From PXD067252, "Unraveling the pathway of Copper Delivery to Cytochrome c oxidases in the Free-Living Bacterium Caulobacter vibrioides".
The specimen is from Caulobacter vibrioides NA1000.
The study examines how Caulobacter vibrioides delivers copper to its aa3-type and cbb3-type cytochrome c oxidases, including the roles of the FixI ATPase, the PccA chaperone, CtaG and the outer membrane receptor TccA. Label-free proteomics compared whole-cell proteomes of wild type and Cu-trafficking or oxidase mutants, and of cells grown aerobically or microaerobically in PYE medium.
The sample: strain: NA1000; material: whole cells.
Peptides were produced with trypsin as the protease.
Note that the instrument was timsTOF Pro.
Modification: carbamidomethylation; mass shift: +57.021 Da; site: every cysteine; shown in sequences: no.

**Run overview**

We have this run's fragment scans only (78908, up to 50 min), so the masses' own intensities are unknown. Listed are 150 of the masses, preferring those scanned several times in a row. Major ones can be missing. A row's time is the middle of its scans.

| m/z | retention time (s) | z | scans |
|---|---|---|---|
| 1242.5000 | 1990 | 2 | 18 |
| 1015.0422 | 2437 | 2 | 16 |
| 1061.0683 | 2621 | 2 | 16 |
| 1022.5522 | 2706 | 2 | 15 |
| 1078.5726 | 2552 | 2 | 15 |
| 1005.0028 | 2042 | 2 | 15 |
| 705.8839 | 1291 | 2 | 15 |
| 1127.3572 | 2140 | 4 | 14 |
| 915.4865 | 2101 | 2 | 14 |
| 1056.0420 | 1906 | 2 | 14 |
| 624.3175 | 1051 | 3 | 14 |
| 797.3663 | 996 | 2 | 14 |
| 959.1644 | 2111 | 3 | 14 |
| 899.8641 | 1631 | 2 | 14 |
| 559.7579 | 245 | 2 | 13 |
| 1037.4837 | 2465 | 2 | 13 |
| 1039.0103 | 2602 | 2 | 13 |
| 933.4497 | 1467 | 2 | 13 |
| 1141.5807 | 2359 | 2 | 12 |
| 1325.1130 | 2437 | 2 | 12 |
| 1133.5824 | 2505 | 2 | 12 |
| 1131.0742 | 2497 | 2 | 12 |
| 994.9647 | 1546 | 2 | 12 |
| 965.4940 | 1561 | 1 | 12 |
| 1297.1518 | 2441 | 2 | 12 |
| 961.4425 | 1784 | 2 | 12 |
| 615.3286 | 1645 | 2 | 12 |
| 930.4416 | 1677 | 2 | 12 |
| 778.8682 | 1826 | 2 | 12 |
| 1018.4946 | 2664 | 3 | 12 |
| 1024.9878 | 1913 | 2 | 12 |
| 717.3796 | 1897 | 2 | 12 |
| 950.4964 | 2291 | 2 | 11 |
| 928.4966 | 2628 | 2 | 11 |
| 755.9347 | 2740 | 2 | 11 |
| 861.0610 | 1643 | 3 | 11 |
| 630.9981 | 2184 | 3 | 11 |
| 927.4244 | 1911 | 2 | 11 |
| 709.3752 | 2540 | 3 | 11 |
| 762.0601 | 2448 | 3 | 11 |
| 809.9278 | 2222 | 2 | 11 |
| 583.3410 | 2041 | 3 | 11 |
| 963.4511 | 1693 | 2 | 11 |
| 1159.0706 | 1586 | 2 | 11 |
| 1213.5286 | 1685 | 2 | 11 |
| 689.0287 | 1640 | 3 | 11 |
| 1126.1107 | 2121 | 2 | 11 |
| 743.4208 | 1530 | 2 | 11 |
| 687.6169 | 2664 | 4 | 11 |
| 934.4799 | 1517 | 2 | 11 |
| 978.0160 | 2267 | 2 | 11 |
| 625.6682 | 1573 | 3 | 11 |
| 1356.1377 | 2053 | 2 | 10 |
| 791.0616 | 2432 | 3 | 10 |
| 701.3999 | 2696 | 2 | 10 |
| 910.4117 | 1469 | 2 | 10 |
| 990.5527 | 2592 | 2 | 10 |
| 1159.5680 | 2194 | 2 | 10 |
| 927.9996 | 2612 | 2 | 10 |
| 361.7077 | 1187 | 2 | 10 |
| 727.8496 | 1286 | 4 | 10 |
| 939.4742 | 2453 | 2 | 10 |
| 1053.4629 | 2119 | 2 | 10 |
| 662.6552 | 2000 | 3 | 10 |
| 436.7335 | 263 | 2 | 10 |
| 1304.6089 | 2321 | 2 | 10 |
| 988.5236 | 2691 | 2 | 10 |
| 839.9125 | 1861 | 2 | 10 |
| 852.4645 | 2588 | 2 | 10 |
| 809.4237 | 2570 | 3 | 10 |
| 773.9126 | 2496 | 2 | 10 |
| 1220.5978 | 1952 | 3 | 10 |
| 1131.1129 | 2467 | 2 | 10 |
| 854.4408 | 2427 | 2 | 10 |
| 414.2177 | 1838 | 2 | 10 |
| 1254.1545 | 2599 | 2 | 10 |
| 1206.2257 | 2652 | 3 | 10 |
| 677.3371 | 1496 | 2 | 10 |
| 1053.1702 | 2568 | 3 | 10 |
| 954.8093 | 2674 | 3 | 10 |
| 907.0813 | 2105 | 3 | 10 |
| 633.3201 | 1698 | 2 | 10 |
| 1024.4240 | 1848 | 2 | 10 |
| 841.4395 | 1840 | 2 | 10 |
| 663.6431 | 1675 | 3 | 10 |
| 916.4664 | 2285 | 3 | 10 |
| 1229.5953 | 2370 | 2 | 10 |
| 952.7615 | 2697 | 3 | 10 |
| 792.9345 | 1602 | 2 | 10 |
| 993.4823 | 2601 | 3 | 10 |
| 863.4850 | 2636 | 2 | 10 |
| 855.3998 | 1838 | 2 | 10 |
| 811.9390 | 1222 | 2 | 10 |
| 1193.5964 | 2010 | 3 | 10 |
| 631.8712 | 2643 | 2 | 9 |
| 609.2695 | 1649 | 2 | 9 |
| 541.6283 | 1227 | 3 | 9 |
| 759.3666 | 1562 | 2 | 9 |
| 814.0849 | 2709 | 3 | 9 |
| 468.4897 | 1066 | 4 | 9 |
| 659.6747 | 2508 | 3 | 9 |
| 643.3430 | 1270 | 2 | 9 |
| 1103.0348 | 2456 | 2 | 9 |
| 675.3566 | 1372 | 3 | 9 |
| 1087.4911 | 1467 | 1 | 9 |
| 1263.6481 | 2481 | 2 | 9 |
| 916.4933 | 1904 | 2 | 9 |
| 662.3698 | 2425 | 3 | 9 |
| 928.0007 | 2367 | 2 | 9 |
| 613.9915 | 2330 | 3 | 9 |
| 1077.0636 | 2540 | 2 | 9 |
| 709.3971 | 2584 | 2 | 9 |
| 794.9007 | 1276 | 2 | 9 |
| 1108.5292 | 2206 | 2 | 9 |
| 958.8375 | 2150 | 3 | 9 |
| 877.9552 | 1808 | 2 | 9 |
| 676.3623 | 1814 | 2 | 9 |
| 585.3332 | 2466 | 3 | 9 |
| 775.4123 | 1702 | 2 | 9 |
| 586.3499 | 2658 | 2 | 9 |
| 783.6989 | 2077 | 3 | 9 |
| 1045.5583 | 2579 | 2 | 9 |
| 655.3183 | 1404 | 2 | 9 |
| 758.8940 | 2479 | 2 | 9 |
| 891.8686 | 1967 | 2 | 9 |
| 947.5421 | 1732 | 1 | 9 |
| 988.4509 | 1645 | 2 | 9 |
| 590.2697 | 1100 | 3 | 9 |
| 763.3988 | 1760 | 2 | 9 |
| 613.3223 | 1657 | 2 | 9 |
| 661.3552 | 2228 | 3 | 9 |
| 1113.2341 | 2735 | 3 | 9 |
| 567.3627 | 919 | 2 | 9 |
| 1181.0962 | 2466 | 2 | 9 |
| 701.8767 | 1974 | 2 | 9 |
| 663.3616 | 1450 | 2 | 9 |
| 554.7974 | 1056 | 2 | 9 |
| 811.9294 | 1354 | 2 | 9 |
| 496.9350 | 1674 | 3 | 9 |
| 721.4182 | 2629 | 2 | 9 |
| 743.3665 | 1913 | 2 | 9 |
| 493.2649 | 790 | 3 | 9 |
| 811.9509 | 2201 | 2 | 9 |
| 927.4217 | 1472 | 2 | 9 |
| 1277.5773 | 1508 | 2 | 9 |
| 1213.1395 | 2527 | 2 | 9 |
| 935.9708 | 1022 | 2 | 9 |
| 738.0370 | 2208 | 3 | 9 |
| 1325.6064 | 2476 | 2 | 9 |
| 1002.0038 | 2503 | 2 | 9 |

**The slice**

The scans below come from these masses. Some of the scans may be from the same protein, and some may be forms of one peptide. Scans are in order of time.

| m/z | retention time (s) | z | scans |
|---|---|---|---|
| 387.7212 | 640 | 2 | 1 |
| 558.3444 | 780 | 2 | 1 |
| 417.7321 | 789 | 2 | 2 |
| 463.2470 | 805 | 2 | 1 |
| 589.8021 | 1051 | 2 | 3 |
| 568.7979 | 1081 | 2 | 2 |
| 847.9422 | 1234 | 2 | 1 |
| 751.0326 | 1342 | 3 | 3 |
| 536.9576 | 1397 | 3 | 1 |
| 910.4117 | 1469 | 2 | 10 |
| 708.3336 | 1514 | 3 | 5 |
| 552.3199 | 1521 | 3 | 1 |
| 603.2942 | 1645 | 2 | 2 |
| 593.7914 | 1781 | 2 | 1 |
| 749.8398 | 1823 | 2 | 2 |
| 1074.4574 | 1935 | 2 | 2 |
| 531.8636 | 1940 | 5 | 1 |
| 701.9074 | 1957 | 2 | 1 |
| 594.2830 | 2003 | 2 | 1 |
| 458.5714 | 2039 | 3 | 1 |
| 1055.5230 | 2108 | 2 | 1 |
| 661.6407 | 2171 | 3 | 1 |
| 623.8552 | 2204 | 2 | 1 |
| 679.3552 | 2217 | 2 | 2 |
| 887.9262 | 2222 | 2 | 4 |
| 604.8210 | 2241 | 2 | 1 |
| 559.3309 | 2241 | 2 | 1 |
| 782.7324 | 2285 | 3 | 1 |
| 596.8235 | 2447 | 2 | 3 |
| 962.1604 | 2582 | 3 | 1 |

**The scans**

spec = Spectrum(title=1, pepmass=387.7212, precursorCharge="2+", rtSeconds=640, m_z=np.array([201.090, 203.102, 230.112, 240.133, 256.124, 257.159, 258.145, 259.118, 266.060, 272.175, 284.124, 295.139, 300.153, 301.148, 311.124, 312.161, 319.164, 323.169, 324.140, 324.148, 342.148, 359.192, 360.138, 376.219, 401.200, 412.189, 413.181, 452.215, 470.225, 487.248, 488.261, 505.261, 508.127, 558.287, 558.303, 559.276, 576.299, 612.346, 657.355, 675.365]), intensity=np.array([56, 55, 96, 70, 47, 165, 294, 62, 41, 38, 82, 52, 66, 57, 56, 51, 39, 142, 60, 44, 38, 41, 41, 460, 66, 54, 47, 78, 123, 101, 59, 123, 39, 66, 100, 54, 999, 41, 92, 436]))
Leading candidate: VVAETQK (0.99)
Peaks accounted for: 376.219 -> y(3) +TQK, 505.261 -> y(4) +E, 576.299 -> y(5) +A, 675.365 -> y(6) +V, 257.159 -> y(2)-H2O, 258.145 -> y(2)-NH3, 359.192 -> y(3)-NH3, 487.248 -> y(4)-H2O, 558.287 -> y(5)-H2O, 559.276 -> y(5)-NH3, 657.355 -> y(6)-H2O, 230.112 -> internal TQ, 300.153 -> internal VAE, 401.200 -> internal VAET

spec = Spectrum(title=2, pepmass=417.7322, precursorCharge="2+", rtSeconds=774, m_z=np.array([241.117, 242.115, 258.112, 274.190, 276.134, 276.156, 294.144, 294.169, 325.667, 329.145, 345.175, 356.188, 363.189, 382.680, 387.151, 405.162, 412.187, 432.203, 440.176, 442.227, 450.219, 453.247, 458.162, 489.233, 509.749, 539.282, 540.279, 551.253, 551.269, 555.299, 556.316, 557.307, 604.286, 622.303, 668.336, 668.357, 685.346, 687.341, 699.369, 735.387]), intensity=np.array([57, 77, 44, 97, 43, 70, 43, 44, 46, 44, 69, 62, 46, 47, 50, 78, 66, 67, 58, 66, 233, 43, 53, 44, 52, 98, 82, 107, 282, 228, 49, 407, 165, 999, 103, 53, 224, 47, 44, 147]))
Leading candidate: VLATSSEK (0.99)
Peaks accounted for: 276.156 -> y(2) +EK, 363.189 -> y(3) +S, 450.219 -> y(4) +S, 551.269 -> y(5) +T, 276.134 -> y(5)²⁺, 622.303 -> y(6) +A, 735.387 -> y(7) +L, 345.175 -> y(3)-H2O, 432.203 -> y(4)-H2O, 604.286 -> y(6)-H2O, 405.162 -> internal TSSE

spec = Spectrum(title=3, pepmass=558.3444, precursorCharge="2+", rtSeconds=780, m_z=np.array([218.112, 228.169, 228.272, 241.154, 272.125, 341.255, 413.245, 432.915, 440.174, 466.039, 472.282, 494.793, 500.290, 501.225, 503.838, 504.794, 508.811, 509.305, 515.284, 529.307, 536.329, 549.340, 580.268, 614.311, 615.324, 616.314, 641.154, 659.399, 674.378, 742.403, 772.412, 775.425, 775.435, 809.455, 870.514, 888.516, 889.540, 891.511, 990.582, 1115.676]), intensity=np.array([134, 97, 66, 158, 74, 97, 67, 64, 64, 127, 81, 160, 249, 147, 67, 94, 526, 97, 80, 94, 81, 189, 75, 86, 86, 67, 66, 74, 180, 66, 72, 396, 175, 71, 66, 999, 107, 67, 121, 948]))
Leading candidate: VKLTEAQAKK (0.90)
Peaks accounted for: 674.378 -> y(6), 775.435 -> y(7) +T, 888.516 -> y(8) +L, 508.811 -> y(9)²⁺ +K, 228.169 -> b(2) +VK, 341.255 -> b(3) +L, 870.514 -> y(8)-H2O, 500.290 -> y(9)-NH3²⁺, 549.340 -> parent-H2O²⁺, 1115.676 -> parent

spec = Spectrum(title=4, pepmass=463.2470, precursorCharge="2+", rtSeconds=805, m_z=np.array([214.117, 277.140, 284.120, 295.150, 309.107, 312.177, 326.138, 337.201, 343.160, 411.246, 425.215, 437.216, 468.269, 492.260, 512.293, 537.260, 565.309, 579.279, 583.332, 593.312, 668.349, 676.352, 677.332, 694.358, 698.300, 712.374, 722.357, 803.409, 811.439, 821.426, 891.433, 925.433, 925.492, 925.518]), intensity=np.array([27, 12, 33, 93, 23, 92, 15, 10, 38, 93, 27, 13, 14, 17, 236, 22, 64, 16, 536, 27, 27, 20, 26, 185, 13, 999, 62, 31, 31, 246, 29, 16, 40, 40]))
Leading candidate: NVEATVHR (0.99)
Peaks accounted for: 312.177 -> y(2) +HR, 411.246 -> y(3) +V, 512.293 -> y(4) +T, 583.332 -> y(5) +A, 712.374 -> y(6) +E, 811.439 -> y(7) +V, 214.117 -> b(2) +NV, 343.160 -> b(3) +E, 295.150 -> y(2)-NH3, 694.358 -> y(6)-H2O, 326.138 -> b(3)-NH3

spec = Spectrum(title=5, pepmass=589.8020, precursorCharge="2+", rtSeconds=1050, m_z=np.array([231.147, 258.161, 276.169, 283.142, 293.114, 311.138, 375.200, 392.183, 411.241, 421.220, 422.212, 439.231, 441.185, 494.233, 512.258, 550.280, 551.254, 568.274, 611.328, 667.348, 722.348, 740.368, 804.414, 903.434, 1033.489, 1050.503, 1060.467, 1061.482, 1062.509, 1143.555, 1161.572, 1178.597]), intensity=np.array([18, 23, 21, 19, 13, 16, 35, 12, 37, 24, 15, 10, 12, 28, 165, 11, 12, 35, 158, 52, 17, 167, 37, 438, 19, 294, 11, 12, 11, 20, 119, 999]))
Leading candidate: KFYEVHAER (0.99)
Peaks accounted for: 375.200 -> y(3) +AER, 512.258 -> y(4) +H, 611.328 -> y(5) +V, 740.368 -> y(6) +E, 903.434 -> y(7) +Y, 1050.503 -> y(8) +F, 276.169 -> b(2) +KF, 439.231 -> b(3) +Y, 568.274 -> b(4) +E, 667.348 -> b(5) +V, 804.414 -> b(6) +H, 722.348 -> y(6)-H2O, 1033.489 -> y(8)-NH3, 258.161 -> b(2)-H2O, 421.220 -> b(3)-H2O, 422.212 -> b(3)-NH3, 551.254 -> b(4)-NH3, 494.233 -> b(8)-NH3²⁺, 411.241 -> a(3), 1178.597 -> parent, 283.142 -> internal FY-CO, 293.114 -> internal YE, 311.138 -> internal FY, 392.183 -> internal YEV

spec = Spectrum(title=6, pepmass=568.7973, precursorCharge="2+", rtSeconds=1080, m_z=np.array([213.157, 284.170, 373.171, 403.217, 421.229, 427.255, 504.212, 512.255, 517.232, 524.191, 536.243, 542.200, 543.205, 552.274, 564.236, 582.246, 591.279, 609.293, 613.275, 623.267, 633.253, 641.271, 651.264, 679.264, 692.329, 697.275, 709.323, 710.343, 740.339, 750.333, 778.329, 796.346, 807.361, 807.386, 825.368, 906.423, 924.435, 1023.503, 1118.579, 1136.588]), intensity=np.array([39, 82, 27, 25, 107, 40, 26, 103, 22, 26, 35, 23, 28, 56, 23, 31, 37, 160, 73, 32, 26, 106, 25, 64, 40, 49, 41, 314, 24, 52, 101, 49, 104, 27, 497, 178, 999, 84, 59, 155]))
Leading candidate: LVVDTGMHHK (0.99)
Peaks accounted for: 284.170 -> y(2) +HK, 421.229 -> y(3) +H, 552.274 -> y(4) +M, 609.293 -> y(5) +G, 710.343 -> y(6) +T, 825.368 -> y(7) +D, 924.435 -> y(8) +V, 1023.503 -> y(9) +V, 512.255 -> y(9)²⁺, 213.157 -> b(2) +LV, 427.255 -> b(4) +VD, 403.217 -> y(3)-H2O, 692.329 -> y(6)-H2O, 807.361 -> y(7)-H2O, 906.423 -> y(8)-H2O, 1136.588 -> parent, 373.171 -> internal VDTG

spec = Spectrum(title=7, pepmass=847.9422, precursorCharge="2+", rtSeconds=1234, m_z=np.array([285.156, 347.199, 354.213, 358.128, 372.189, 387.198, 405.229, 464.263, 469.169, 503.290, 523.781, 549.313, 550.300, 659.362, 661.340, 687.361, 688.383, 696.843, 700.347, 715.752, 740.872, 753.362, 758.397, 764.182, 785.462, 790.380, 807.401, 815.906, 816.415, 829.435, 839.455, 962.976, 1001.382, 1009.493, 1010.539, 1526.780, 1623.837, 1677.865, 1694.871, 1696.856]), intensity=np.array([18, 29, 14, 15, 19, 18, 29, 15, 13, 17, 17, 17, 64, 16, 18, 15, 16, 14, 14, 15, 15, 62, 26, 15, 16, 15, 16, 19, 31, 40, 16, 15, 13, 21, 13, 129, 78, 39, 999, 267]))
Leading candidate: APPQGVHAALPHDSAAR (0.90)
Peaks accounted for: 753.362 -> y(7), 1526.780 -> y(15), 1623.837 -> y(16) +P, 550.300 -> b(6), 687.361 -> b(7) +H, 758.397 -> b(8) +A, 829.435 -> b(9) +A, 387.198 -> y(4)-NH3, 659.362 -> a(7), 1694.871 -> parent

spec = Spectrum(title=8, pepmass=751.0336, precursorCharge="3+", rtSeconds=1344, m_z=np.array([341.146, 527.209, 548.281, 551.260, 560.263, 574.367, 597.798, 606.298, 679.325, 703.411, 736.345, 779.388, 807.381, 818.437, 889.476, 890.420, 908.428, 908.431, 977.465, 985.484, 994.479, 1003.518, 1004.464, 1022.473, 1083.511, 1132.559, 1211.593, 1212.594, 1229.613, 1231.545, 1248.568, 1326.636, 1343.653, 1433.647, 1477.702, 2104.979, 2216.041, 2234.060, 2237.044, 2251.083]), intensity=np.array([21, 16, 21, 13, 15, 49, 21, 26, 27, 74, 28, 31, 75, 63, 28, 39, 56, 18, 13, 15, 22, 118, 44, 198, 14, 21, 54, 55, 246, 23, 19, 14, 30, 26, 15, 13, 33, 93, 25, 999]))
Leading candidate: YREVMGATNPENADEGTIRK (0.99)
Peaks accounted for: 574.367 -> y(5), 703.411 -> y(6) +E, 818.437 -> y(7) +D, 889.476 -> y(8) +A, 1003.518 -> y(9) +N, 1132.559 -> y(10) +E, 1229.613 -> y(11) +P, 1343.653 -> y(12) +N, 548.281 -> b(4), 679.325 -> b(5) +M, 736.345 -> b(6) +G, 807.381 -> b(7) +A, 908.431 -> b(8) +T, 1022.473 -> b(9) +N, 560.263 -> b(10)²⁺ +P, 1248.568 -> b(11) +E, 1433.647 -> b(13) +NA, 2104.979 -> b(19), 1211.593 -> y(11)-H2O, 1212.594 -> y(11)-NH3, 606.298 -> y(11)-H2O²⁺, 1326.636 -> y(12)-NH3, 890.420 -> b(8)-H2O, 1004.464 -> b(9)-H2O, 551.260 -> b(10)-H2O²⁺, 1231.545 -> b(11)-NH3, 779.388 -> a(7), 994.479 -> a(9), 2251.083 -> parent, 341.146 -> internal NPE, 527.209 -> internal PENAD

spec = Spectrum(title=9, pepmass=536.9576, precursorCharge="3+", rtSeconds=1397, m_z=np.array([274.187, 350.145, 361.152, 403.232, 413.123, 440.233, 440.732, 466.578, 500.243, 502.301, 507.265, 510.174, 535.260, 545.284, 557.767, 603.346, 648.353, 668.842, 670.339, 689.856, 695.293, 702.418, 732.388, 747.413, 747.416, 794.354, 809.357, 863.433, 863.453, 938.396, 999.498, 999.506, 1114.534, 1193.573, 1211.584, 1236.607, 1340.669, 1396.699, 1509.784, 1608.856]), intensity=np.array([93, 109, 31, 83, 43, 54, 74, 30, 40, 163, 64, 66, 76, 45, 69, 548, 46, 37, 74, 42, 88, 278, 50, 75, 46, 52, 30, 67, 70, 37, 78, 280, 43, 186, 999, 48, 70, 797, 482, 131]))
Leading candidate: VLGKPDHCVTVEVR (0.99)
Peaks accounted for: 274.187 -> y(2) +VR, 403.232 -> y(3) +E, 502.301 -> y(4) +V, 603.346 -> y(5) +T, 702.418 -> y(6) +V, 999.506 -> y(8) +HC, 1114.534 -> y(9) +D, 557.767 -> y(9)²⁺, 1211.584 -> y(10) +P, 670.339 -> y(11)²⁺ +K, 1396.699 -> y(12) +G, 1509.784 -> y(13) +L, 747.413 -> b(7), 1193.573 -> y(10)-H2O, 689.856 -> y(12)-H2O²⁺, 545.284 -> b(10)-H2O²⁺, 1608.856 -> parent, 350.145 -> internal PDH, 361.152 -> internal CVT, 413.123 -> internal DHC, 510.174 -> internal PDHC

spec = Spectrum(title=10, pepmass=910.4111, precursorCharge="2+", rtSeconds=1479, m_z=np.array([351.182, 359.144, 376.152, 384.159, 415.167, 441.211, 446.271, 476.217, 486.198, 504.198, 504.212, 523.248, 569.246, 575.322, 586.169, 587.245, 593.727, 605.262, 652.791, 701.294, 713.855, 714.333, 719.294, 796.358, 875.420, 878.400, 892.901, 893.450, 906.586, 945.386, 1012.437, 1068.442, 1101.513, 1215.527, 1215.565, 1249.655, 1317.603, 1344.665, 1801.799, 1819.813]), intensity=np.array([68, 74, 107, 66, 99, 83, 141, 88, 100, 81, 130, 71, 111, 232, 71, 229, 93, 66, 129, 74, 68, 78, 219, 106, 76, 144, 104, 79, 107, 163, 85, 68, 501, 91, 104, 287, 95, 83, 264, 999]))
Leading candidate: EVM[Oxidation]GATNPENADEGTIR (0.99)
Peaks accounted for: 446.271 -> y(4), 575.322 -> y(5) +E, 875.420 -> y(8) +NAD, 1101.513 -> y(10) +PE, 1215.565 -> y(11) +N, 796.358 -> y(15)²⁺, 376.152 -> b(3) +EVM[Oxidation], 504.212 -> b(5) +GA, 605.262 -> b(6) +T, 719.294 -> b(7) +N, 945.386 -> b(9) +PE, 714.333 -> y(14)-NH3²⁺, 415.167 -> b(4)-H2O, 486.198 -> b(5)-H2O, 587.245 -> b(6)-H2O, 701.294 -> b(7)-H2O, 476.217 -> a(5), 1819.813 -> parent

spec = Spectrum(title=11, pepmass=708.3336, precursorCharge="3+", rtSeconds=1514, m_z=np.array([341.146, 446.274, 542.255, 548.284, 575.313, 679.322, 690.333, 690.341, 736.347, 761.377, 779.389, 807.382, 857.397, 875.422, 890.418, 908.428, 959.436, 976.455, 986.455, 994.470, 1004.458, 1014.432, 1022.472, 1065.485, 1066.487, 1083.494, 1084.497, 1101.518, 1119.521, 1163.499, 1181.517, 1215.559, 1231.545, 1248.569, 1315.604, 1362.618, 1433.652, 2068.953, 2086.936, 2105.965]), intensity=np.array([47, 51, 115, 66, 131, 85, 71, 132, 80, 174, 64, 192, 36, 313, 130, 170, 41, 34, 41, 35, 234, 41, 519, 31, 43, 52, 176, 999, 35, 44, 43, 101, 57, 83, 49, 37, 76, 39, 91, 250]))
Relative to scan 8, this peptide measures about 128.10 Da lighter. Recurring here: that scan's b(4), b(5), b(6), b(7), b(8), b(9), b(11) and b(13). Shifted by that mass: that scan's y(5) to 446.274 (y(4) here), y(6) to 575.313 (y(5) here), y(7) to 690.341 (y(6) here), y(8) to 761.377 (y(7) here), y(9) to 875.422 (y(8) here).
Leading candidate: YREVMGATNPENADEGTIR (0.99)
Peaks accounted for: 446.274 -> y(4), 575.313 -> y(5) +E, 690.341 -> y(6) +D, 761.377 -> y(7) +A, 875.422 -> y(8) +N, 1004.458 -> y(9) +E, 1101.518 -> y(10) +P, 1215.559 -> y(11) +N, 548.284 -> b(4), 679.322 -> b(5) +M, 736.347 -> b(6) +G, 807.382 -> b(7) +A, 908.428 -> b(8) +T, 1022.472 -> b(9) +N, 1119.521 -> b(10) +P, 1248.569 -> b(11) +E, 1362.618 -> b(12) +N, 1433.652 -> b(13) +A, 986.455 -> y(9)-H2O, 1084.497 -> y(10)-NH3, 542.255 -> y(10)-H2O²⁺, 890.418 -> b(8)-H2O, 1231.545 -> b(11)-NH3, 779.389 -> a(7), 341.146 -> internal NPE

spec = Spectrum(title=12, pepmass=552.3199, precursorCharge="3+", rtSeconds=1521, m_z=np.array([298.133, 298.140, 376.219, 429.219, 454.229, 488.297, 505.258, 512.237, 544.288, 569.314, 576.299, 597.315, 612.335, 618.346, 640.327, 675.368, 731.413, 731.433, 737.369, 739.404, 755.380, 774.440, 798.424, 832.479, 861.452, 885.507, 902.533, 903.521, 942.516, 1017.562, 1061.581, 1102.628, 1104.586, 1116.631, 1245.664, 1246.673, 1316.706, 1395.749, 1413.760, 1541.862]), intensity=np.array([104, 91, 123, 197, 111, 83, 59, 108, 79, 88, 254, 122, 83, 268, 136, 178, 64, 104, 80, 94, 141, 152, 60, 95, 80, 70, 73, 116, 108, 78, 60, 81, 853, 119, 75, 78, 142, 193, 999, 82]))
Against scan 1, this peptide measures about 880.51 Da heavier. Recurring here: that scan's y(3), y(4), y(5) and y(6).
Leading candidate: IKPAEVDKVVAETQK (0.99)
Peaks accounted for: 376.219 -> y(3) +TQK, 505.258 -> y(4) +E, 576.299 -> y(5) +A, 675.368 -> y(6) +V, 774.440 -> y(7) +V, 902.533 -> y(8) +K, 1017.562 -> y(9) +D, 1116.631 -> y(10) +V, 1245.664 -> y(11) +E, 1316.706 -> y(12) +A, 1413.760 -> y(13) +P, 1541.862 -> y(14) +K, 885.507 -> y(8)-NH3, 1395.749 -> y(13)-H2O, 298.140 -> internal PAE, 512.237 -> internal PAEVD, 640.327 -> internal PAEVDK, 1246.673 -> y(11)+i
Probable co-eluting peptide: TGRNPATGATIEIAASK (3+), giving 429.219 -> b(4), 597.315 -> b(6), 618.346 -> y(6), 731.433 -> y(7), 755.380 -> b(8), 832.479 -> y(8), 903.521 -> y(9), 1061.581 -> y(11)

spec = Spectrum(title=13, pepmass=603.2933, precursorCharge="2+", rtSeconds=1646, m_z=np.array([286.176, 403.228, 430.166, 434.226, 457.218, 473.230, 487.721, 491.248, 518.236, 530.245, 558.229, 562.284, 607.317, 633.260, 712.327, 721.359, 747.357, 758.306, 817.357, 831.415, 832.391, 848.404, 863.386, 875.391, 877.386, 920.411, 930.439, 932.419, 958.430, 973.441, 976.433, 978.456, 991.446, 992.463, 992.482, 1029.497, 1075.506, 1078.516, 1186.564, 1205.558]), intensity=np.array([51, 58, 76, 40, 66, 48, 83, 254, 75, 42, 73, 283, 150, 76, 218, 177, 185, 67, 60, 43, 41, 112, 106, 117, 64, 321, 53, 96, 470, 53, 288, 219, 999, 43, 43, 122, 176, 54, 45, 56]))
Leading candidate: TIAGDWAGEASK (0.99)
Peaks accounted for: 434.226 -> y(4), 491.248 -> y(5) +G, 562.284 -> y(6) +A, 863.386 -> y(8) +DW, 920.411 -> y(9) +G, 991.446 -> y(10) +A, 286.176 -> b(3) +TIA, 473.230 -> y(5)-H2O, 973.441 -> y(10)-H2O, 487.721 -> y(10)-NH3²⁺

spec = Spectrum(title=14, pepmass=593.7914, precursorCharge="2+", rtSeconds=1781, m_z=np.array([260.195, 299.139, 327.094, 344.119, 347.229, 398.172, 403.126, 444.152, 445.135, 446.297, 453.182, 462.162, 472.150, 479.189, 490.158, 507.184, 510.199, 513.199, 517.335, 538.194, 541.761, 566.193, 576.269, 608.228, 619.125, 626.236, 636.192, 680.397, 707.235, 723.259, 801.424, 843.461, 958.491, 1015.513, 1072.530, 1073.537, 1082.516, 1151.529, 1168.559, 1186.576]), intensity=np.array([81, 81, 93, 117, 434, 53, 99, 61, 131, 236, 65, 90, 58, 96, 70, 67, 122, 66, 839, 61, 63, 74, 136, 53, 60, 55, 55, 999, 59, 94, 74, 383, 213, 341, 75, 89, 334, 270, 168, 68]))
Leading candidate: NGGDYYAVSLK (0.99)
Peaks accounted for: 260.195 -> y(2) +LK, 347.229 -> y(3) +S, 446.297 -> y(4) +V, 517.335 -> y(5) +A, 680.397 -> y(6) +Y, 843.461 -> y(7) +Y, 958.491 -> y(8) +D, 1015.513 -> y(9) +G, 1072.530 -> y(10) +G, 344.119 -> b(4), 507.184 -> b(5) +Y, 327.094 -> b(4)-NH3, 490.158 -> b(5)-NH3, 479.189 -> a(5), 1186.576 -> parent, 398.172 -> internal YYA, 513.199 -> internal DYYA, 1073.537 -> y(10)+i

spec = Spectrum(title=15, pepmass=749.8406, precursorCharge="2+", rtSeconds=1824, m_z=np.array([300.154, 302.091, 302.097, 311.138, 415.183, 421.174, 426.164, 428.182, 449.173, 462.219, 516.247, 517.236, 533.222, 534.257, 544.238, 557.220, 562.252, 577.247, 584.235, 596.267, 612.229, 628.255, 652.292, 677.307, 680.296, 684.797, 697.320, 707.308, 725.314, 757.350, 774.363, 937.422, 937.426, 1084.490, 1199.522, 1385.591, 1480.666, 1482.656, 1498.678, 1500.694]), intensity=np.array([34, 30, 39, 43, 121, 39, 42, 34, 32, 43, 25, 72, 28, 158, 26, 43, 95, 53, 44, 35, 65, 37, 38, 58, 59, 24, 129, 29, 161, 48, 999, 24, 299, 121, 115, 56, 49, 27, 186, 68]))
Leading candidate: LGEDFYPNTDEAK (0.99)
Peaks accounted for: 462.219 -> y(4), 677.307 -> y(6) +NT, 774.363 -> y(7) +P, 937.426 -> y(8) +Y, 1084.490 -> y(9) +F, 1199.522 -> y(10) +D, 1385.591 -> y(12) +GE, 300.154 -> b(3) +LGE, 415.183 -> b(4) +D, 562.252 -> b(5) +F, 725.314 -> b(6) +Y, 544.238 -> b(5)-H2O, 707.308 -> b(6)-H2O, 534.257 -> a(5), 697.320 -> a(6), 1498.678 -> parent, 302.097 -> internal GED, 311.138 -> internal FY, 426.164 -> internal DFY, 557.220 -> internal PNTDE, 628.255 -> internal PNTDEA

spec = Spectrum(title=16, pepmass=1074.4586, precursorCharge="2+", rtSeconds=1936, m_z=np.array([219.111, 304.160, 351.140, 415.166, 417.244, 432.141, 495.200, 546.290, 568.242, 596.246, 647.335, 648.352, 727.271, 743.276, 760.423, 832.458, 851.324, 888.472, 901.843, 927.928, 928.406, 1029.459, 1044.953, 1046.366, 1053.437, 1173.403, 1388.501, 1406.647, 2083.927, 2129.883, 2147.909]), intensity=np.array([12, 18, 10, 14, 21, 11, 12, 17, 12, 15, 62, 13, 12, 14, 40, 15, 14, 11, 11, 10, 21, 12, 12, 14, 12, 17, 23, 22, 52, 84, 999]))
Leading candidate: YMAETM[Oxidation]GDEESGAITEIER (0.95)
Peaks accounted for: 304.160 -> y(2) +ER, 417.244 -> y(3) +I, 546.290 -> y(4) +E, 647.335 -> y(5) +T, 760.423 -> y(6) +I, 888.472 -> y(8) +GA, 495.200 -> b(4), 596.246 -> b(5) +T, 743.276 -> b(6) +M[Oxidation], 1173.403 -> b(10), 1388.501 -> b(13) +SGA, 851.324 -> b(8)-CH4SO, 568.242 -> a(5), 2147.909 -> parent

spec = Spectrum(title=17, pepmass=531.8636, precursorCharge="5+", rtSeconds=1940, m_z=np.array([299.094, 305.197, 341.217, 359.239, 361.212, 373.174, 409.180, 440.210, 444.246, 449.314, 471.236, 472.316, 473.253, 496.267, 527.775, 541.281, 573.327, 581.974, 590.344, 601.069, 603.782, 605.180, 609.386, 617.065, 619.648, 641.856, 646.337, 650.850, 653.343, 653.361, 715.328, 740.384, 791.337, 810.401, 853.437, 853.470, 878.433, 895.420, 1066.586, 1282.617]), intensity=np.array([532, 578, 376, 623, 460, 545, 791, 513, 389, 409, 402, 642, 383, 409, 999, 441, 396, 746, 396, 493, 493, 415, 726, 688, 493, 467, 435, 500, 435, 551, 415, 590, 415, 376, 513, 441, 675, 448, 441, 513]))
Leading candidate: EEGDVHVWSSTQHPTEVQHLIAR (0.60)
Peaks accounted for: 359.239 -> y(3) +IAR, 472.316 -> y(4) +L, 609.386 -> y(5) +H, 305.197 -> y(5)²⁺, 1066.586 -> y(9), 650.850 -> y(11)²⁺ +HP, 573.327 -> y(10)-H2O²⁺, 641.856 -> y(11)-H2O²⁺, 409.180 -> internal GDVH

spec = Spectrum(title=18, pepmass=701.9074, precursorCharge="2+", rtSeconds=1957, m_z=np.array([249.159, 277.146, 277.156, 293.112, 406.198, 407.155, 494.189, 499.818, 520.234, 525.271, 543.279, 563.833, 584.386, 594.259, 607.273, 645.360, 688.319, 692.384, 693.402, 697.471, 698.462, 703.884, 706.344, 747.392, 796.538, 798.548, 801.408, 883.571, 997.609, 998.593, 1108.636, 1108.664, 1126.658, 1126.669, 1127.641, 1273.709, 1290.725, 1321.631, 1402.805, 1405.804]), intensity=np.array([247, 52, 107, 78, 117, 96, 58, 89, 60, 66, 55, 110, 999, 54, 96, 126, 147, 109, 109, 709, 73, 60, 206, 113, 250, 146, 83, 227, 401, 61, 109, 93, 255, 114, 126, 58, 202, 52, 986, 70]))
Leading candidate: IYENSVLPALKR (0.99)
Peaks accounted for: 584.386 -> y(5), 697.471 -> y(6) +L, 796.538 -> y(7) +V, 883.571 -> y(8) +S, 997.609 -> y(9) +N, 1126.658 -> y(10) +E, 563.833 -> y(10)²⁺, 645.360 -> y(11)²⁺ +Y, 277.156 -> b(2) +IY, 406.198 -> b(3) +E, 520.234 -> b(4) +N, 607.273 -> b(5) +S, 706.344 -> b(6) +V, 1108.636 -> y(10)-H2O, 688.319 -> b(6)-H2O, 801.408 -> b(7)-H2O, 249.159 -> a(2), 693.402 -> parent-NH3²⁺, 1402.805 -> parent, 293.112 -> internal YE, 407.155 -> internal YEN, 494.189 -> internal YENS

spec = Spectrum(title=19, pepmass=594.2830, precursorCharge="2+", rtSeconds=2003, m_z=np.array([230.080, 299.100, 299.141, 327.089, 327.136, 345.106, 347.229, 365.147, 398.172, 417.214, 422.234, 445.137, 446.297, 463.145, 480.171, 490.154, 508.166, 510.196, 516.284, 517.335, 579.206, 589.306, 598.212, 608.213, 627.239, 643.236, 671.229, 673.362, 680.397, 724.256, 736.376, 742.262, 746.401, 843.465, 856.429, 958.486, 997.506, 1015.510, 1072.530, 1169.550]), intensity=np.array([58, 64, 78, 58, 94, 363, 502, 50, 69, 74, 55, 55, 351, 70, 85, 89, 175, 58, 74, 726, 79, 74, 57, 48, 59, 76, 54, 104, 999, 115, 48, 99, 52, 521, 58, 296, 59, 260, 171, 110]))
Against scan 14, this peptide measures about 0.98 Da heavier. Shared peaks include that scan's y(3), y(4), y(5), y(6), y(7), y(8), y(9) and y(10). Moved by the same mass: that scan's b(4) to 345.106, b(5) to 508.166.
Leading candidate: N[Deamidated]GGDYYAVSLK (0.99)
Peaks accounted for: 347.229 -> y(3) +SLK, 446.297 -> y(4) +V, 517.335 -> y(5) +A, 680.397 -> y(6) +Y, 843.465 -> y(7) +Y, 422.234 -> y(7)²⁺, 958.486 -> y(8) +D, 1015.510 -> y(9) +G, 1072.530 -> y(10) +G, 230.080 -> b(3) +N[Deamidated]GG, 345.106 -> b(4) +D, 508.166 -> b(5) +Y, 671.229 -> b(6) +Y, 742.262 -> b(7) +A, 997.506 -> y(9)-H2O, 327.089 -> b(4)-H2O, 490.154 -> b(5)-H2O, 724.256 -> b(7)-H2O, 480.171 -> a(5), 643.236 -> a(6), 299.141 -> internal YY-CO, 327.136 -> internal YY, 398.172 -> internal YYA

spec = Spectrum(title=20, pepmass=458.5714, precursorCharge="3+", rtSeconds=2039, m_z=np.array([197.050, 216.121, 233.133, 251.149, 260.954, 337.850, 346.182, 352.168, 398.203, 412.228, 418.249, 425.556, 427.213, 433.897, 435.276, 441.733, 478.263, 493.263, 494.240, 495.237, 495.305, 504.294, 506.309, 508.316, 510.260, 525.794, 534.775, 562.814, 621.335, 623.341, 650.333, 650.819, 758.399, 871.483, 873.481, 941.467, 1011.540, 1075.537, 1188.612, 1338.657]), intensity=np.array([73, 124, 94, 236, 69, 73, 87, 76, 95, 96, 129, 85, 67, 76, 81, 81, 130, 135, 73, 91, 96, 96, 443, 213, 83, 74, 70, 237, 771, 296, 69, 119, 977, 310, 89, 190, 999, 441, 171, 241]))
Leading candidate: GQIGM[Oxidation]LHDALFR (0.99)
Peaks accounted for: 435.276 -> y(3) +LFR, 506.309 -> y(4) +A, 621.335 -> y(5) +D, 758.399 -> y(6) +H, 871.483 -> y(7) +L, 1075.537 -> y(9) +GM[Oxidation], 1188.612 -> y(10) +I, 418.249 -> y(3)-NH3, 1011.540 -> y(9)-CH4SO, 650.333 -> y(11)-NH3²⁺, 251.149 -> internal LH

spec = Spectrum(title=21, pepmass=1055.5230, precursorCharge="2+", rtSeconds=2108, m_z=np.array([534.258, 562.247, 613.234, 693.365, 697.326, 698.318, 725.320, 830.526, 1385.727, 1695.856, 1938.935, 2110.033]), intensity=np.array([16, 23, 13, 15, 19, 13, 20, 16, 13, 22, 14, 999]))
Compared with scan 15, the neutral mass is about 611.36 Da heavier. The peaks in common include scan 15's b(5) and b(6). Shifted by that mass: scan 15's y(7) to 1385.727 (y(12) here), y(9) to 1695.856 (y(14) here).
Leading candidate: LGEDFYPNTDEAKEQLIK (0.60)
Peaks accounted for: 1385.727 -> y(12), 693.365 -> y(12)²⁺, 1695.856 -> y(14) +FY, 562.247 -> b(5), 725.320 -> b(6) +Y, 534.258 -> a(5), 2110.033 -> parent

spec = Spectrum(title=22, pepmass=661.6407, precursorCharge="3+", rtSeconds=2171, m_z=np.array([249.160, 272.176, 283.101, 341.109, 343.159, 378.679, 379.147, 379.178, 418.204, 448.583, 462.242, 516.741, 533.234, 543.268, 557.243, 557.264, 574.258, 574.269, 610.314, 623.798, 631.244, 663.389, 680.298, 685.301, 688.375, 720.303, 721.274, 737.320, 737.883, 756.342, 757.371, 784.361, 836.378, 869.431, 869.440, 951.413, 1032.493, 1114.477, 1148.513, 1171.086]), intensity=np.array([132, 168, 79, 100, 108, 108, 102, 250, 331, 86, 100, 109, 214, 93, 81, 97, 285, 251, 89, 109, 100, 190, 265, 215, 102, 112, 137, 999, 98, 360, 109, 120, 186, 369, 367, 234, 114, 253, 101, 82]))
Leading candidate: RHDFEALYDVGFDGEGR (0.99)
Peaks accounted for: 418.204 -> y(4), 533.234 -> y(5) +D, 680.298 -> y(6) +F, 737.320 -> y(7) +G, 836.378 -> y(8) +V, 951.413 -> y(9) +D, 1114.477 -> y(10) +Y, 685.301 -> b(5), 343.159 -> b(5)²⁺, 756.342 -> b(6) +A, 378.679 -> b(6)²⁺, 869.431 -> b(7) +L, 1032.493 -> b(8) +Y, 516.741 -> b(8)²⁺, 574.258 -> b(9)²⁺ +D, 623.798 -> b(10)²⁺ +V, 720.303 -> y(7)-NH3

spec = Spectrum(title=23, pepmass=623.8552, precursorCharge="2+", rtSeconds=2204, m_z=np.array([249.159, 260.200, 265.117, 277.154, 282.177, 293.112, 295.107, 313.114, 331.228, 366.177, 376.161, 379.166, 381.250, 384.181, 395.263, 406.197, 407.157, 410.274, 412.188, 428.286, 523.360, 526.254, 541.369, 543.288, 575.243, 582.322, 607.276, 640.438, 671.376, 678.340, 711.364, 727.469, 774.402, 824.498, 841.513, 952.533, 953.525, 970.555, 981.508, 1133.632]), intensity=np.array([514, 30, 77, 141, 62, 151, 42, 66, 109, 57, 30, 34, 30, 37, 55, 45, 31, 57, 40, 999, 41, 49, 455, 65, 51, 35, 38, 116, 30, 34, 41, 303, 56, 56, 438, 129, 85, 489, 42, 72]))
Compared with scan 18, this peptide measures about 156.10 Da lighter. Recurring here: scan 18's b(2), b(3) and b(5). Shifted by that mass: scan 18's y(5) to 428.286 (y(4) here), y(6) to 541.369 (y(5) here), y(7) to 640.438 (y(6) here), y(8) to 727.469 (y(7) here), y(9) to 841.513 (y(8) here).
Leading candidate: IYENSVLPALK (0.99)
Peaks accounted for: 260.200 -> y(2) +LK, 428.286 -> y(4) +PA, 541.369 -> y(5) +L, 640.438 -> y(6) +V, 727.469 -> y(7) +S, 841.513 -> y(8) +N, 970.555 -> y(9) +E, 277.154 -> b(2) +IY, 406.197 -> b(3) +E, 607.276 -> b(5) +NS, 410.274 -> y(4)-H2O, 952.533 -> y(9)-H2O, 953.525 -> y(9)-NH3, 249.159 -> a(2), 265.117 -> internal YE-CO, 293.112 -> internal YE, 381.250 -> internal VLPA, 395.263 -> internal LPAL, 407.157 -> internal YEN

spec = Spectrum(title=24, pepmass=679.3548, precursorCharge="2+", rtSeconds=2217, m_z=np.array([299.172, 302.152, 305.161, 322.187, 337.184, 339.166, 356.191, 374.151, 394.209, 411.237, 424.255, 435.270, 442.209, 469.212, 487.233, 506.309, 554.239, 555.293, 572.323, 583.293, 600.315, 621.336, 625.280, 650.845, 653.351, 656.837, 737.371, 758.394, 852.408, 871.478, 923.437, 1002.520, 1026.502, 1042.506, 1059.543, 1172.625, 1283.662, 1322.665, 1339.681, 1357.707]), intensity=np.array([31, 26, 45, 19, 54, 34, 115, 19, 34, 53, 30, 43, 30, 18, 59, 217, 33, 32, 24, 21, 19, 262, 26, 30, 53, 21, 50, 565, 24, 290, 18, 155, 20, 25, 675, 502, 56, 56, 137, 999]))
Compared with scan 20, this peptide measures about 16.00 Da lighter. Recurring here: that scan's y(3), y(4), y(5), y(6) and y(7). Moved by the same mass: scan 20's y(9) to 1059.543, y(10) to 1172.625.
Leading candidate: GQIGMLHDALFR (0.99)
Peaks accounted for: 322.187 -> y(2) +FR, 435.270 -> y(3) +L, 506.309 -> y(4) +A, 621.336 -> y(5) +D, 758.394 -> y(6) +H, 871.478 -> y(7) +L, 1002.520 -> y(8) +M, 1059.543 -> y(9) +G, 1172.625 -> y(10) +I, 650.845 -> y(11)²⁺ +Q, 299.172 -> b(3) +GQI, 356.191 -> b(4) +G, 487.233 -> b(5) +M, 600.315 -> b(6) +L, 737.371 -> b(7) +H, 852.408 -> b(8) +D, 923.437 -> b(9) +A, 305.161 -> y(2)-NH3, 1042.506 -> y(9)-NH3, 1283.662 -> y(11)-NH3, 339.166 -> b(4)-NH3, 583.293 -> b(6)-NH3, 572.323 -> a(6), 1357.707 -> parent, 302.152 -> internal IGM

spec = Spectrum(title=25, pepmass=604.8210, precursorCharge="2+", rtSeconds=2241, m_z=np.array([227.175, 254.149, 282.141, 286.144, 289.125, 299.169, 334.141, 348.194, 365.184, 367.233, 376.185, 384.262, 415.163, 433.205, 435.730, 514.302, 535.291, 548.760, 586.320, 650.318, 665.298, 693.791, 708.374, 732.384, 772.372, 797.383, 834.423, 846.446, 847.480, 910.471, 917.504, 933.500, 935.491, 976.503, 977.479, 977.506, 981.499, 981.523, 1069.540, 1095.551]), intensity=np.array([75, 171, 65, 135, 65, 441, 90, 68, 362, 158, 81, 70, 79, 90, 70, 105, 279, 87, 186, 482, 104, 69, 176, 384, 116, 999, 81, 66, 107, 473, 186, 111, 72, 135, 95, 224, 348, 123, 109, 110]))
Leading candidate: LNALFDAVM[Oxidation]AK (0.99)
Peaks accounted for: 365.184 -> y(3) +M[Oxidation]AK, 535.291 -> y(5) +AV, 650.318 -> y(6) +D, 797.383 -> y(7) +F, 910.471 -> y(8) +L, 981.499 -> y(9) +A, 1095.551 -> y(10) +N, 299.169 -> b(3) +LNA, 586.320 -> y(6)-CH4SO, 917.504 -> y(9)-CH4SO, 282.141 -> b(3)-NH3, 334.141 -> internal FDA, 376.185 -> internal LFD, 433.205 -> internal FDAV

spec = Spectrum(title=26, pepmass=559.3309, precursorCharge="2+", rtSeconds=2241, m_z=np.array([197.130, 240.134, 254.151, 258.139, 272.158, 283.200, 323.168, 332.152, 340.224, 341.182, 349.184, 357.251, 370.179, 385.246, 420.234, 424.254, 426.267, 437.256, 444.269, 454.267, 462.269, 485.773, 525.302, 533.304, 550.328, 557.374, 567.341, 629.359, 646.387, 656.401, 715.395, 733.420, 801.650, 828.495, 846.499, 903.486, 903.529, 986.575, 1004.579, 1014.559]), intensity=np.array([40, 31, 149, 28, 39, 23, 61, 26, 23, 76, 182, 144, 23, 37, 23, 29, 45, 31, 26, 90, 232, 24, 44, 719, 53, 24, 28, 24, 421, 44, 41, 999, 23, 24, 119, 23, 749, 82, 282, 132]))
Leading candidate: LTGLSLALSSR (0.99)
Peaks accounted for: 349.184 -> y(3) +SSR, 462.269 -> y(4) +L, 533.304 -> y(5) +A, 646.387 -> y(6) +L, 733.420 -> y(7) +S, 846.499 -> y(8) +L, 903.529 -> y(9) +G, 1004.579 -> y(10) +T, 272.158 -> b(3) +LTG, 385.246 -> b(4) +L, 656.401 -> b(7) +SLA, 332.152 -> y(3)-NH3, 629.359 -> y(6)-NH3, 828.495 -> y(8)-H2O, 986.575 -> y(10)-H2O, 197.130 -> b(2)-H2O, 254.151 -> b(3)-H2O, 454.267 -> b(5)-H2O, 357.251 -> a(4), 550.328 -> parent-H2O²⁺

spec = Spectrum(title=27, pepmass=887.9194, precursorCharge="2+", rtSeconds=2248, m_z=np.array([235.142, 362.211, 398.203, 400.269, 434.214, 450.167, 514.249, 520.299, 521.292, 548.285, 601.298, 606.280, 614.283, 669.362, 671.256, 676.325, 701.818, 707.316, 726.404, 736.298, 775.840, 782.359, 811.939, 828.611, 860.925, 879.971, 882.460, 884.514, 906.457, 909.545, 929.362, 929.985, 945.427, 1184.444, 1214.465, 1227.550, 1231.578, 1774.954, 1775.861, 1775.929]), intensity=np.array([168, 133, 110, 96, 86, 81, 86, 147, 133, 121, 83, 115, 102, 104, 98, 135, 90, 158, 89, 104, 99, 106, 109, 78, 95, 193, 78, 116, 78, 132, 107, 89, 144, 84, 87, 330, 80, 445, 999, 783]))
Leading candidate: YVVWPGQACSYM[Oxidation]IGK (0.60)
Peaks accounted for: 945.427 -> y(8), 1227.550 -> y(11) +PGQ, 614.283 -> y(11)²⁺, 707.316 -> y(12)²⁺ +W, 362.211 -> b(3) +YVV, 548.285 -> b(4) +W, 235.142 -> a(2)

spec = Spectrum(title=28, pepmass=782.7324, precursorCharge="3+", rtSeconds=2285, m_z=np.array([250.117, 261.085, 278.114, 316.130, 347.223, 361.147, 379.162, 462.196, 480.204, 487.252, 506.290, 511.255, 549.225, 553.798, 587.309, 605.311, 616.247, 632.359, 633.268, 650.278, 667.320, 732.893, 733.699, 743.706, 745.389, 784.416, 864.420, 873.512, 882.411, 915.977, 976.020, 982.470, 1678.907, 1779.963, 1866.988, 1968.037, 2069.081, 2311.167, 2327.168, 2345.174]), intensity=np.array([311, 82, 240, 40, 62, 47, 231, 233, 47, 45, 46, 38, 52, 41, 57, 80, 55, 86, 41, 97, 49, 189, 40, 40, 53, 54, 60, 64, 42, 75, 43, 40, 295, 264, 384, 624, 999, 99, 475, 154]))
Leading candidate: NYTTSTLTPDEIHQLGLDTVK (0.90)
Peaks accounted for: 347.223 -> y(3) +TVK, 632.359 -> y(6) +GLD, 873.512 -> y(8) +QL, 732.893 -> y(13)²⁺, 1678.907 -> y(15) +LT, 1779.963 -> y(16) +T, 1866.988 -> y(17) +S, 1968.037 -> y(18) +T, 2069.081 -> y(19) +T, 278.114 -> b(2) +NY, 379.162 -> b(3) +T, 480.204 -> b(4) +T, 882.411 -> b(8), 976.020 -> y(18)-NH3²⁺, 261.085 -> b(2)-NH3, 361.147 -> b(3)-H2O, 462.196 -> b(4)-H2O, 549.225 -> b(5)-H2O, 650.278 -> b(6)-H2O, 864.420 -> b(8)-H2O, 250.117 -> a(2)

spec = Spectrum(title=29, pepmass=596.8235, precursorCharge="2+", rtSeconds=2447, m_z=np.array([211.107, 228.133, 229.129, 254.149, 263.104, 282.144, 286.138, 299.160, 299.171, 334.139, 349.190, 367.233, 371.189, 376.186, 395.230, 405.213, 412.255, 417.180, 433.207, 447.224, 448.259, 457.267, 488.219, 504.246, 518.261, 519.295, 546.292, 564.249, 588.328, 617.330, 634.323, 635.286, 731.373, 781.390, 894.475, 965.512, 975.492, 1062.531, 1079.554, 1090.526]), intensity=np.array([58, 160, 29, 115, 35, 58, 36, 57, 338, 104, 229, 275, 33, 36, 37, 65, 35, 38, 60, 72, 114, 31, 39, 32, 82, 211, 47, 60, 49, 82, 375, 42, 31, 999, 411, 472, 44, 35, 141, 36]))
Compared with scan 25, the neutral mass is about 16.00 Da lighter. Recurring here: that scan's b(3). Shifted by that mass: scan 25's y(3) to 349.190, y(5) to 519.295, y(6) to 634.323, y(7) to 781.390, y(8) to 894.475.
Leading candidate: LNALFDAVMAK (0.99)
Peaks accounted for: 349.190 -> y(3) +MAK, 448.259 -> y(4) +V, 519.295 -> y(5) +A, 634.323 -> y(6) +D, 781.390 -> y(7) +F, 894.475 -> y(8) +L, 965.512 -> y(9) +A, 1079.554 -> y(10) +N, 228.133 -> b(2) +LN, 299.171 -> b(3) +A, 412.255 -> b(4) +L, 975.492 -> b(9), 1062.531 -> y(10)-NH3, 211.107 -> b(2)-NH3, 282.144 -> b(3)-NH3, 395.230 -> b(4)-NH3, 263.104 -> internal FD, 286.138 -> internal DAV, 334.139 -> internal FDA, 376.186 -> internal LFD, 417.180 -> internal DAVM, 433.207 -> internal FDAV, 447.224 -> internal ALFD

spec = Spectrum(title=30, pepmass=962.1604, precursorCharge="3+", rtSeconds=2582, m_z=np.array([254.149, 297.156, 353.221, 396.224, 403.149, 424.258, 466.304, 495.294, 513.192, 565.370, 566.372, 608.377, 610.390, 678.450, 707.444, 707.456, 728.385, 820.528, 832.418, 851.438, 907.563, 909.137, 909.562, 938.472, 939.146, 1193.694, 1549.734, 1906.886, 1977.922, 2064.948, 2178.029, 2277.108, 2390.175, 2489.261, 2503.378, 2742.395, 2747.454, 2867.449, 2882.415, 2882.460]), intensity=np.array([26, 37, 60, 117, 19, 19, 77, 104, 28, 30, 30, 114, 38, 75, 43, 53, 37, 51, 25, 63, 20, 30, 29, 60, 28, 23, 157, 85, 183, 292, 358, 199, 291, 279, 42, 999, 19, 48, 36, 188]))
Leading candidate: AAPGVVLVISAEDIPGENDVSPVIHDDR (0.45); alternatively AAPGVVLVLSAEDIPGENDVSPVIHDDR (0.45)
Fragments explained for the first candidate: 851.438 -> y(7), 938.472 -> y(8) +S, 1549.734 -> y(14), 1906.886 -> y(17) +EDI, 1977.922 -> y(18) +A, 2064.948 -> y(19) +S, 2178.029 -> y(20) +I, 2277.108 -> y(21) +V, 2390.175 -> y(22) +L, 2489.261 -> y(23) +V, 2742.395 -> y(26) +PGV, 297.156 -> b(4), 396.224 -> b(5) +V, 495.294 -> b(6) +V, 608.377 -> b(7) +L, 707.444 -> b(8) +V, 820.528 -> b(9) +I, 907.563 -> b(10) +S, 254.149 -> internal PGV, 353.221 -> internal PGVV, 403.149 -> internal SAED, 466.304 -> internal PGVVL, 513.192 -> internal PGEND, 565.370 -> internal PGVVLV

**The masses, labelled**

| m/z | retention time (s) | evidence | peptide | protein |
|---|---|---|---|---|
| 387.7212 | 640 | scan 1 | VVAETQK | engB |
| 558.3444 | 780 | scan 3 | VKLTEAQAKK | ndk |
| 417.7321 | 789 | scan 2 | VLATSSEK | engB |
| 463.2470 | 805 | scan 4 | NVEATVHR | Xanthine dehydrogenase large subunit (A0A0H3CAI4) |
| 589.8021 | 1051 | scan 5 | KFYEVHAER | ndk |
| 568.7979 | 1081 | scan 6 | LVVDTGMHHK | Conserved hypothetical cytosolic protein (A0A0H3C6K4) |
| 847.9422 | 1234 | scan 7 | APPQGVHAALPHDSAAR | Xanthine dehydrogenase large subunit (A0A0H3CAI4) |
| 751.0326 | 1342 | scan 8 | YREVMGATNPENADEGTIRK | ndk |
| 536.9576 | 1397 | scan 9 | VLGKPDHCVTVEVR | Xanthine dehydrogenase large subunit (A0A0H3CAI4) |
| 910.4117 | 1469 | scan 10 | EVM[Oxidation]GATNPENADEGTIR | ndk |
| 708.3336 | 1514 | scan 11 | YREVMGATNPENADEGTIR | ndk |
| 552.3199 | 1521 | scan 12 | IKPAEVDKVVAETQK | engB |
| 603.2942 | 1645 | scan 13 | TIAGDWAGEASK | Conserved hypothetical cytosolic protein (A0A0H3C6K4) |
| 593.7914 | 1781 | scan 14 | NGGDYYAVSLK | Conserved hypothetical cytosolic protein (A0A0H3C6K4) |
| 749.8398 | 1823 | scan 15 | LGEDFYPNTDEAK | Conserved hypothetical cytosolic protein (A0A0H3C6K4) |
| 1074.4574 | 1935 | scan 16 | YMAETM[Oxidation]GDEESGAITEIER | Conserved hypothetical cytosolic protein (A0A0H3C6K4) |
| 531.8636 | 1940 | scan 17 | EEGDVHVWSSTQHPTEVQHLIAR (uncertain) | Xanthine dehydrogenase large subunit (A0A0H3CAI4), if the peptide is right |
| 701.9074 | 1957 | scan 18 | IYENSVLPALKR | Conserved hypothetical cytosolic protein (A0A0H3C6K4) |
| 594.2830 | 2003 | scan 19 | N[Deamidated]GGDYYAVSLK | Conserved hypothetical cytosolic protein (A0A0H3C6K4) |
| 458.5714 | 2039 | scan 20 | GQIGM[Oxidation]LHDALFR | Conserved hypothetical cytosolic protein (A0A0H3C6K4) |
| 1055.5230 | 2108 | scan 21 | LGEDFYPNTDEAKEQLIK (uncertain) | Conserved hypothetical cytosolic protein (A0A0H3C6K4), if the peptide is right |
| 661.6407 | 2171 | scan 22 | RHDFEALYDVGFDGEGR | Xanthine dehydrogenase large subunit (A0A0H3CAI4) |
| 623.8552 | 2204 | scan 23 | IYENSVLPALK | Conserved hypothetical cytosolic protein (A0A0H3C6K4) |
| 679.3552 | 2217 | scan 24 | GQIGMLHDALFR | Conserved hypothetical cytosolic protein (A0A0H3C6K4) |
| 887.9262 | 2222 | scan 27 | YVVWPGQACSYM[Oxidation]IGK (uncertain) | Conserved hypothetical cytosolic protein (A0A0H3C6K4), if the peptide is right |
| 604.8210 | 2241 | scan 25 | LNALFDAVM[Oxidation]AK | Conserved hypothetical cytosolic protein (A0A0H3C6K4) |
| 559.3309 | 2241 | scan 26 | LTGLSLALSSR | Xanthine dehydrogenase large subunit (A0A0H3CAI4) |
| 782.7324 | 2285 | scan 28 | NYTTSTLTPDEIHQLGLDTVK | Conserved hypothetical cytosolic protein (A0A0H3C6K4) |
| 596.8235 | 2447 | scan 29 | LNALFDAVMAK | Conserved hypothetical cytosolic protein (A0A0H3C6K4) |
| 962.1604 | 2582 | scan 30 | AAPGVVLVISAEDIPGENDVSPVIHDDR (I or L uncertain) | Xanthine dehydrogenase large subunit (A0A0H3CAI4) |

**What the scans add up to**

- Scans 1, 2 and 12: 3 peptides of Probable GTP-binding protein EngB (engB, B8H1E7). These scans cover residues 178-192 and 204-211 of its 229 residues.
- Scans 3, 5, 8, 10 and 11: 5 peptides of Nucleoside diphosphate kinase (ndk, B8GW43). These scans cover residues 39-56 and 85-104 of its 139 residues.
- Scans 4, 7, 9, 22, 26 and 30: 6 peptides of Xanthine dehydrogenase large subunit (CCNA_02701, A0A0H3CAI4). These scans cover residues 12-28, 71-98, 223-236, 283-310 and 714-721 of its 779 residues. Scan 17 may belong here too.
- Scans 6, 13, 14, 15, 16, 18, 19, 20, 23, 24, 25, 28 and 29: 10 peptides of Conserved hypothetical cytosolic protein (CCNA_01139, A0A0H3C6K4). These scans cover residues 36-46, 234-257, 280-311, 338-350, 487-498, 502-511 and 521-539 of its 607 residues. Scans 21 and 27 may belong here too.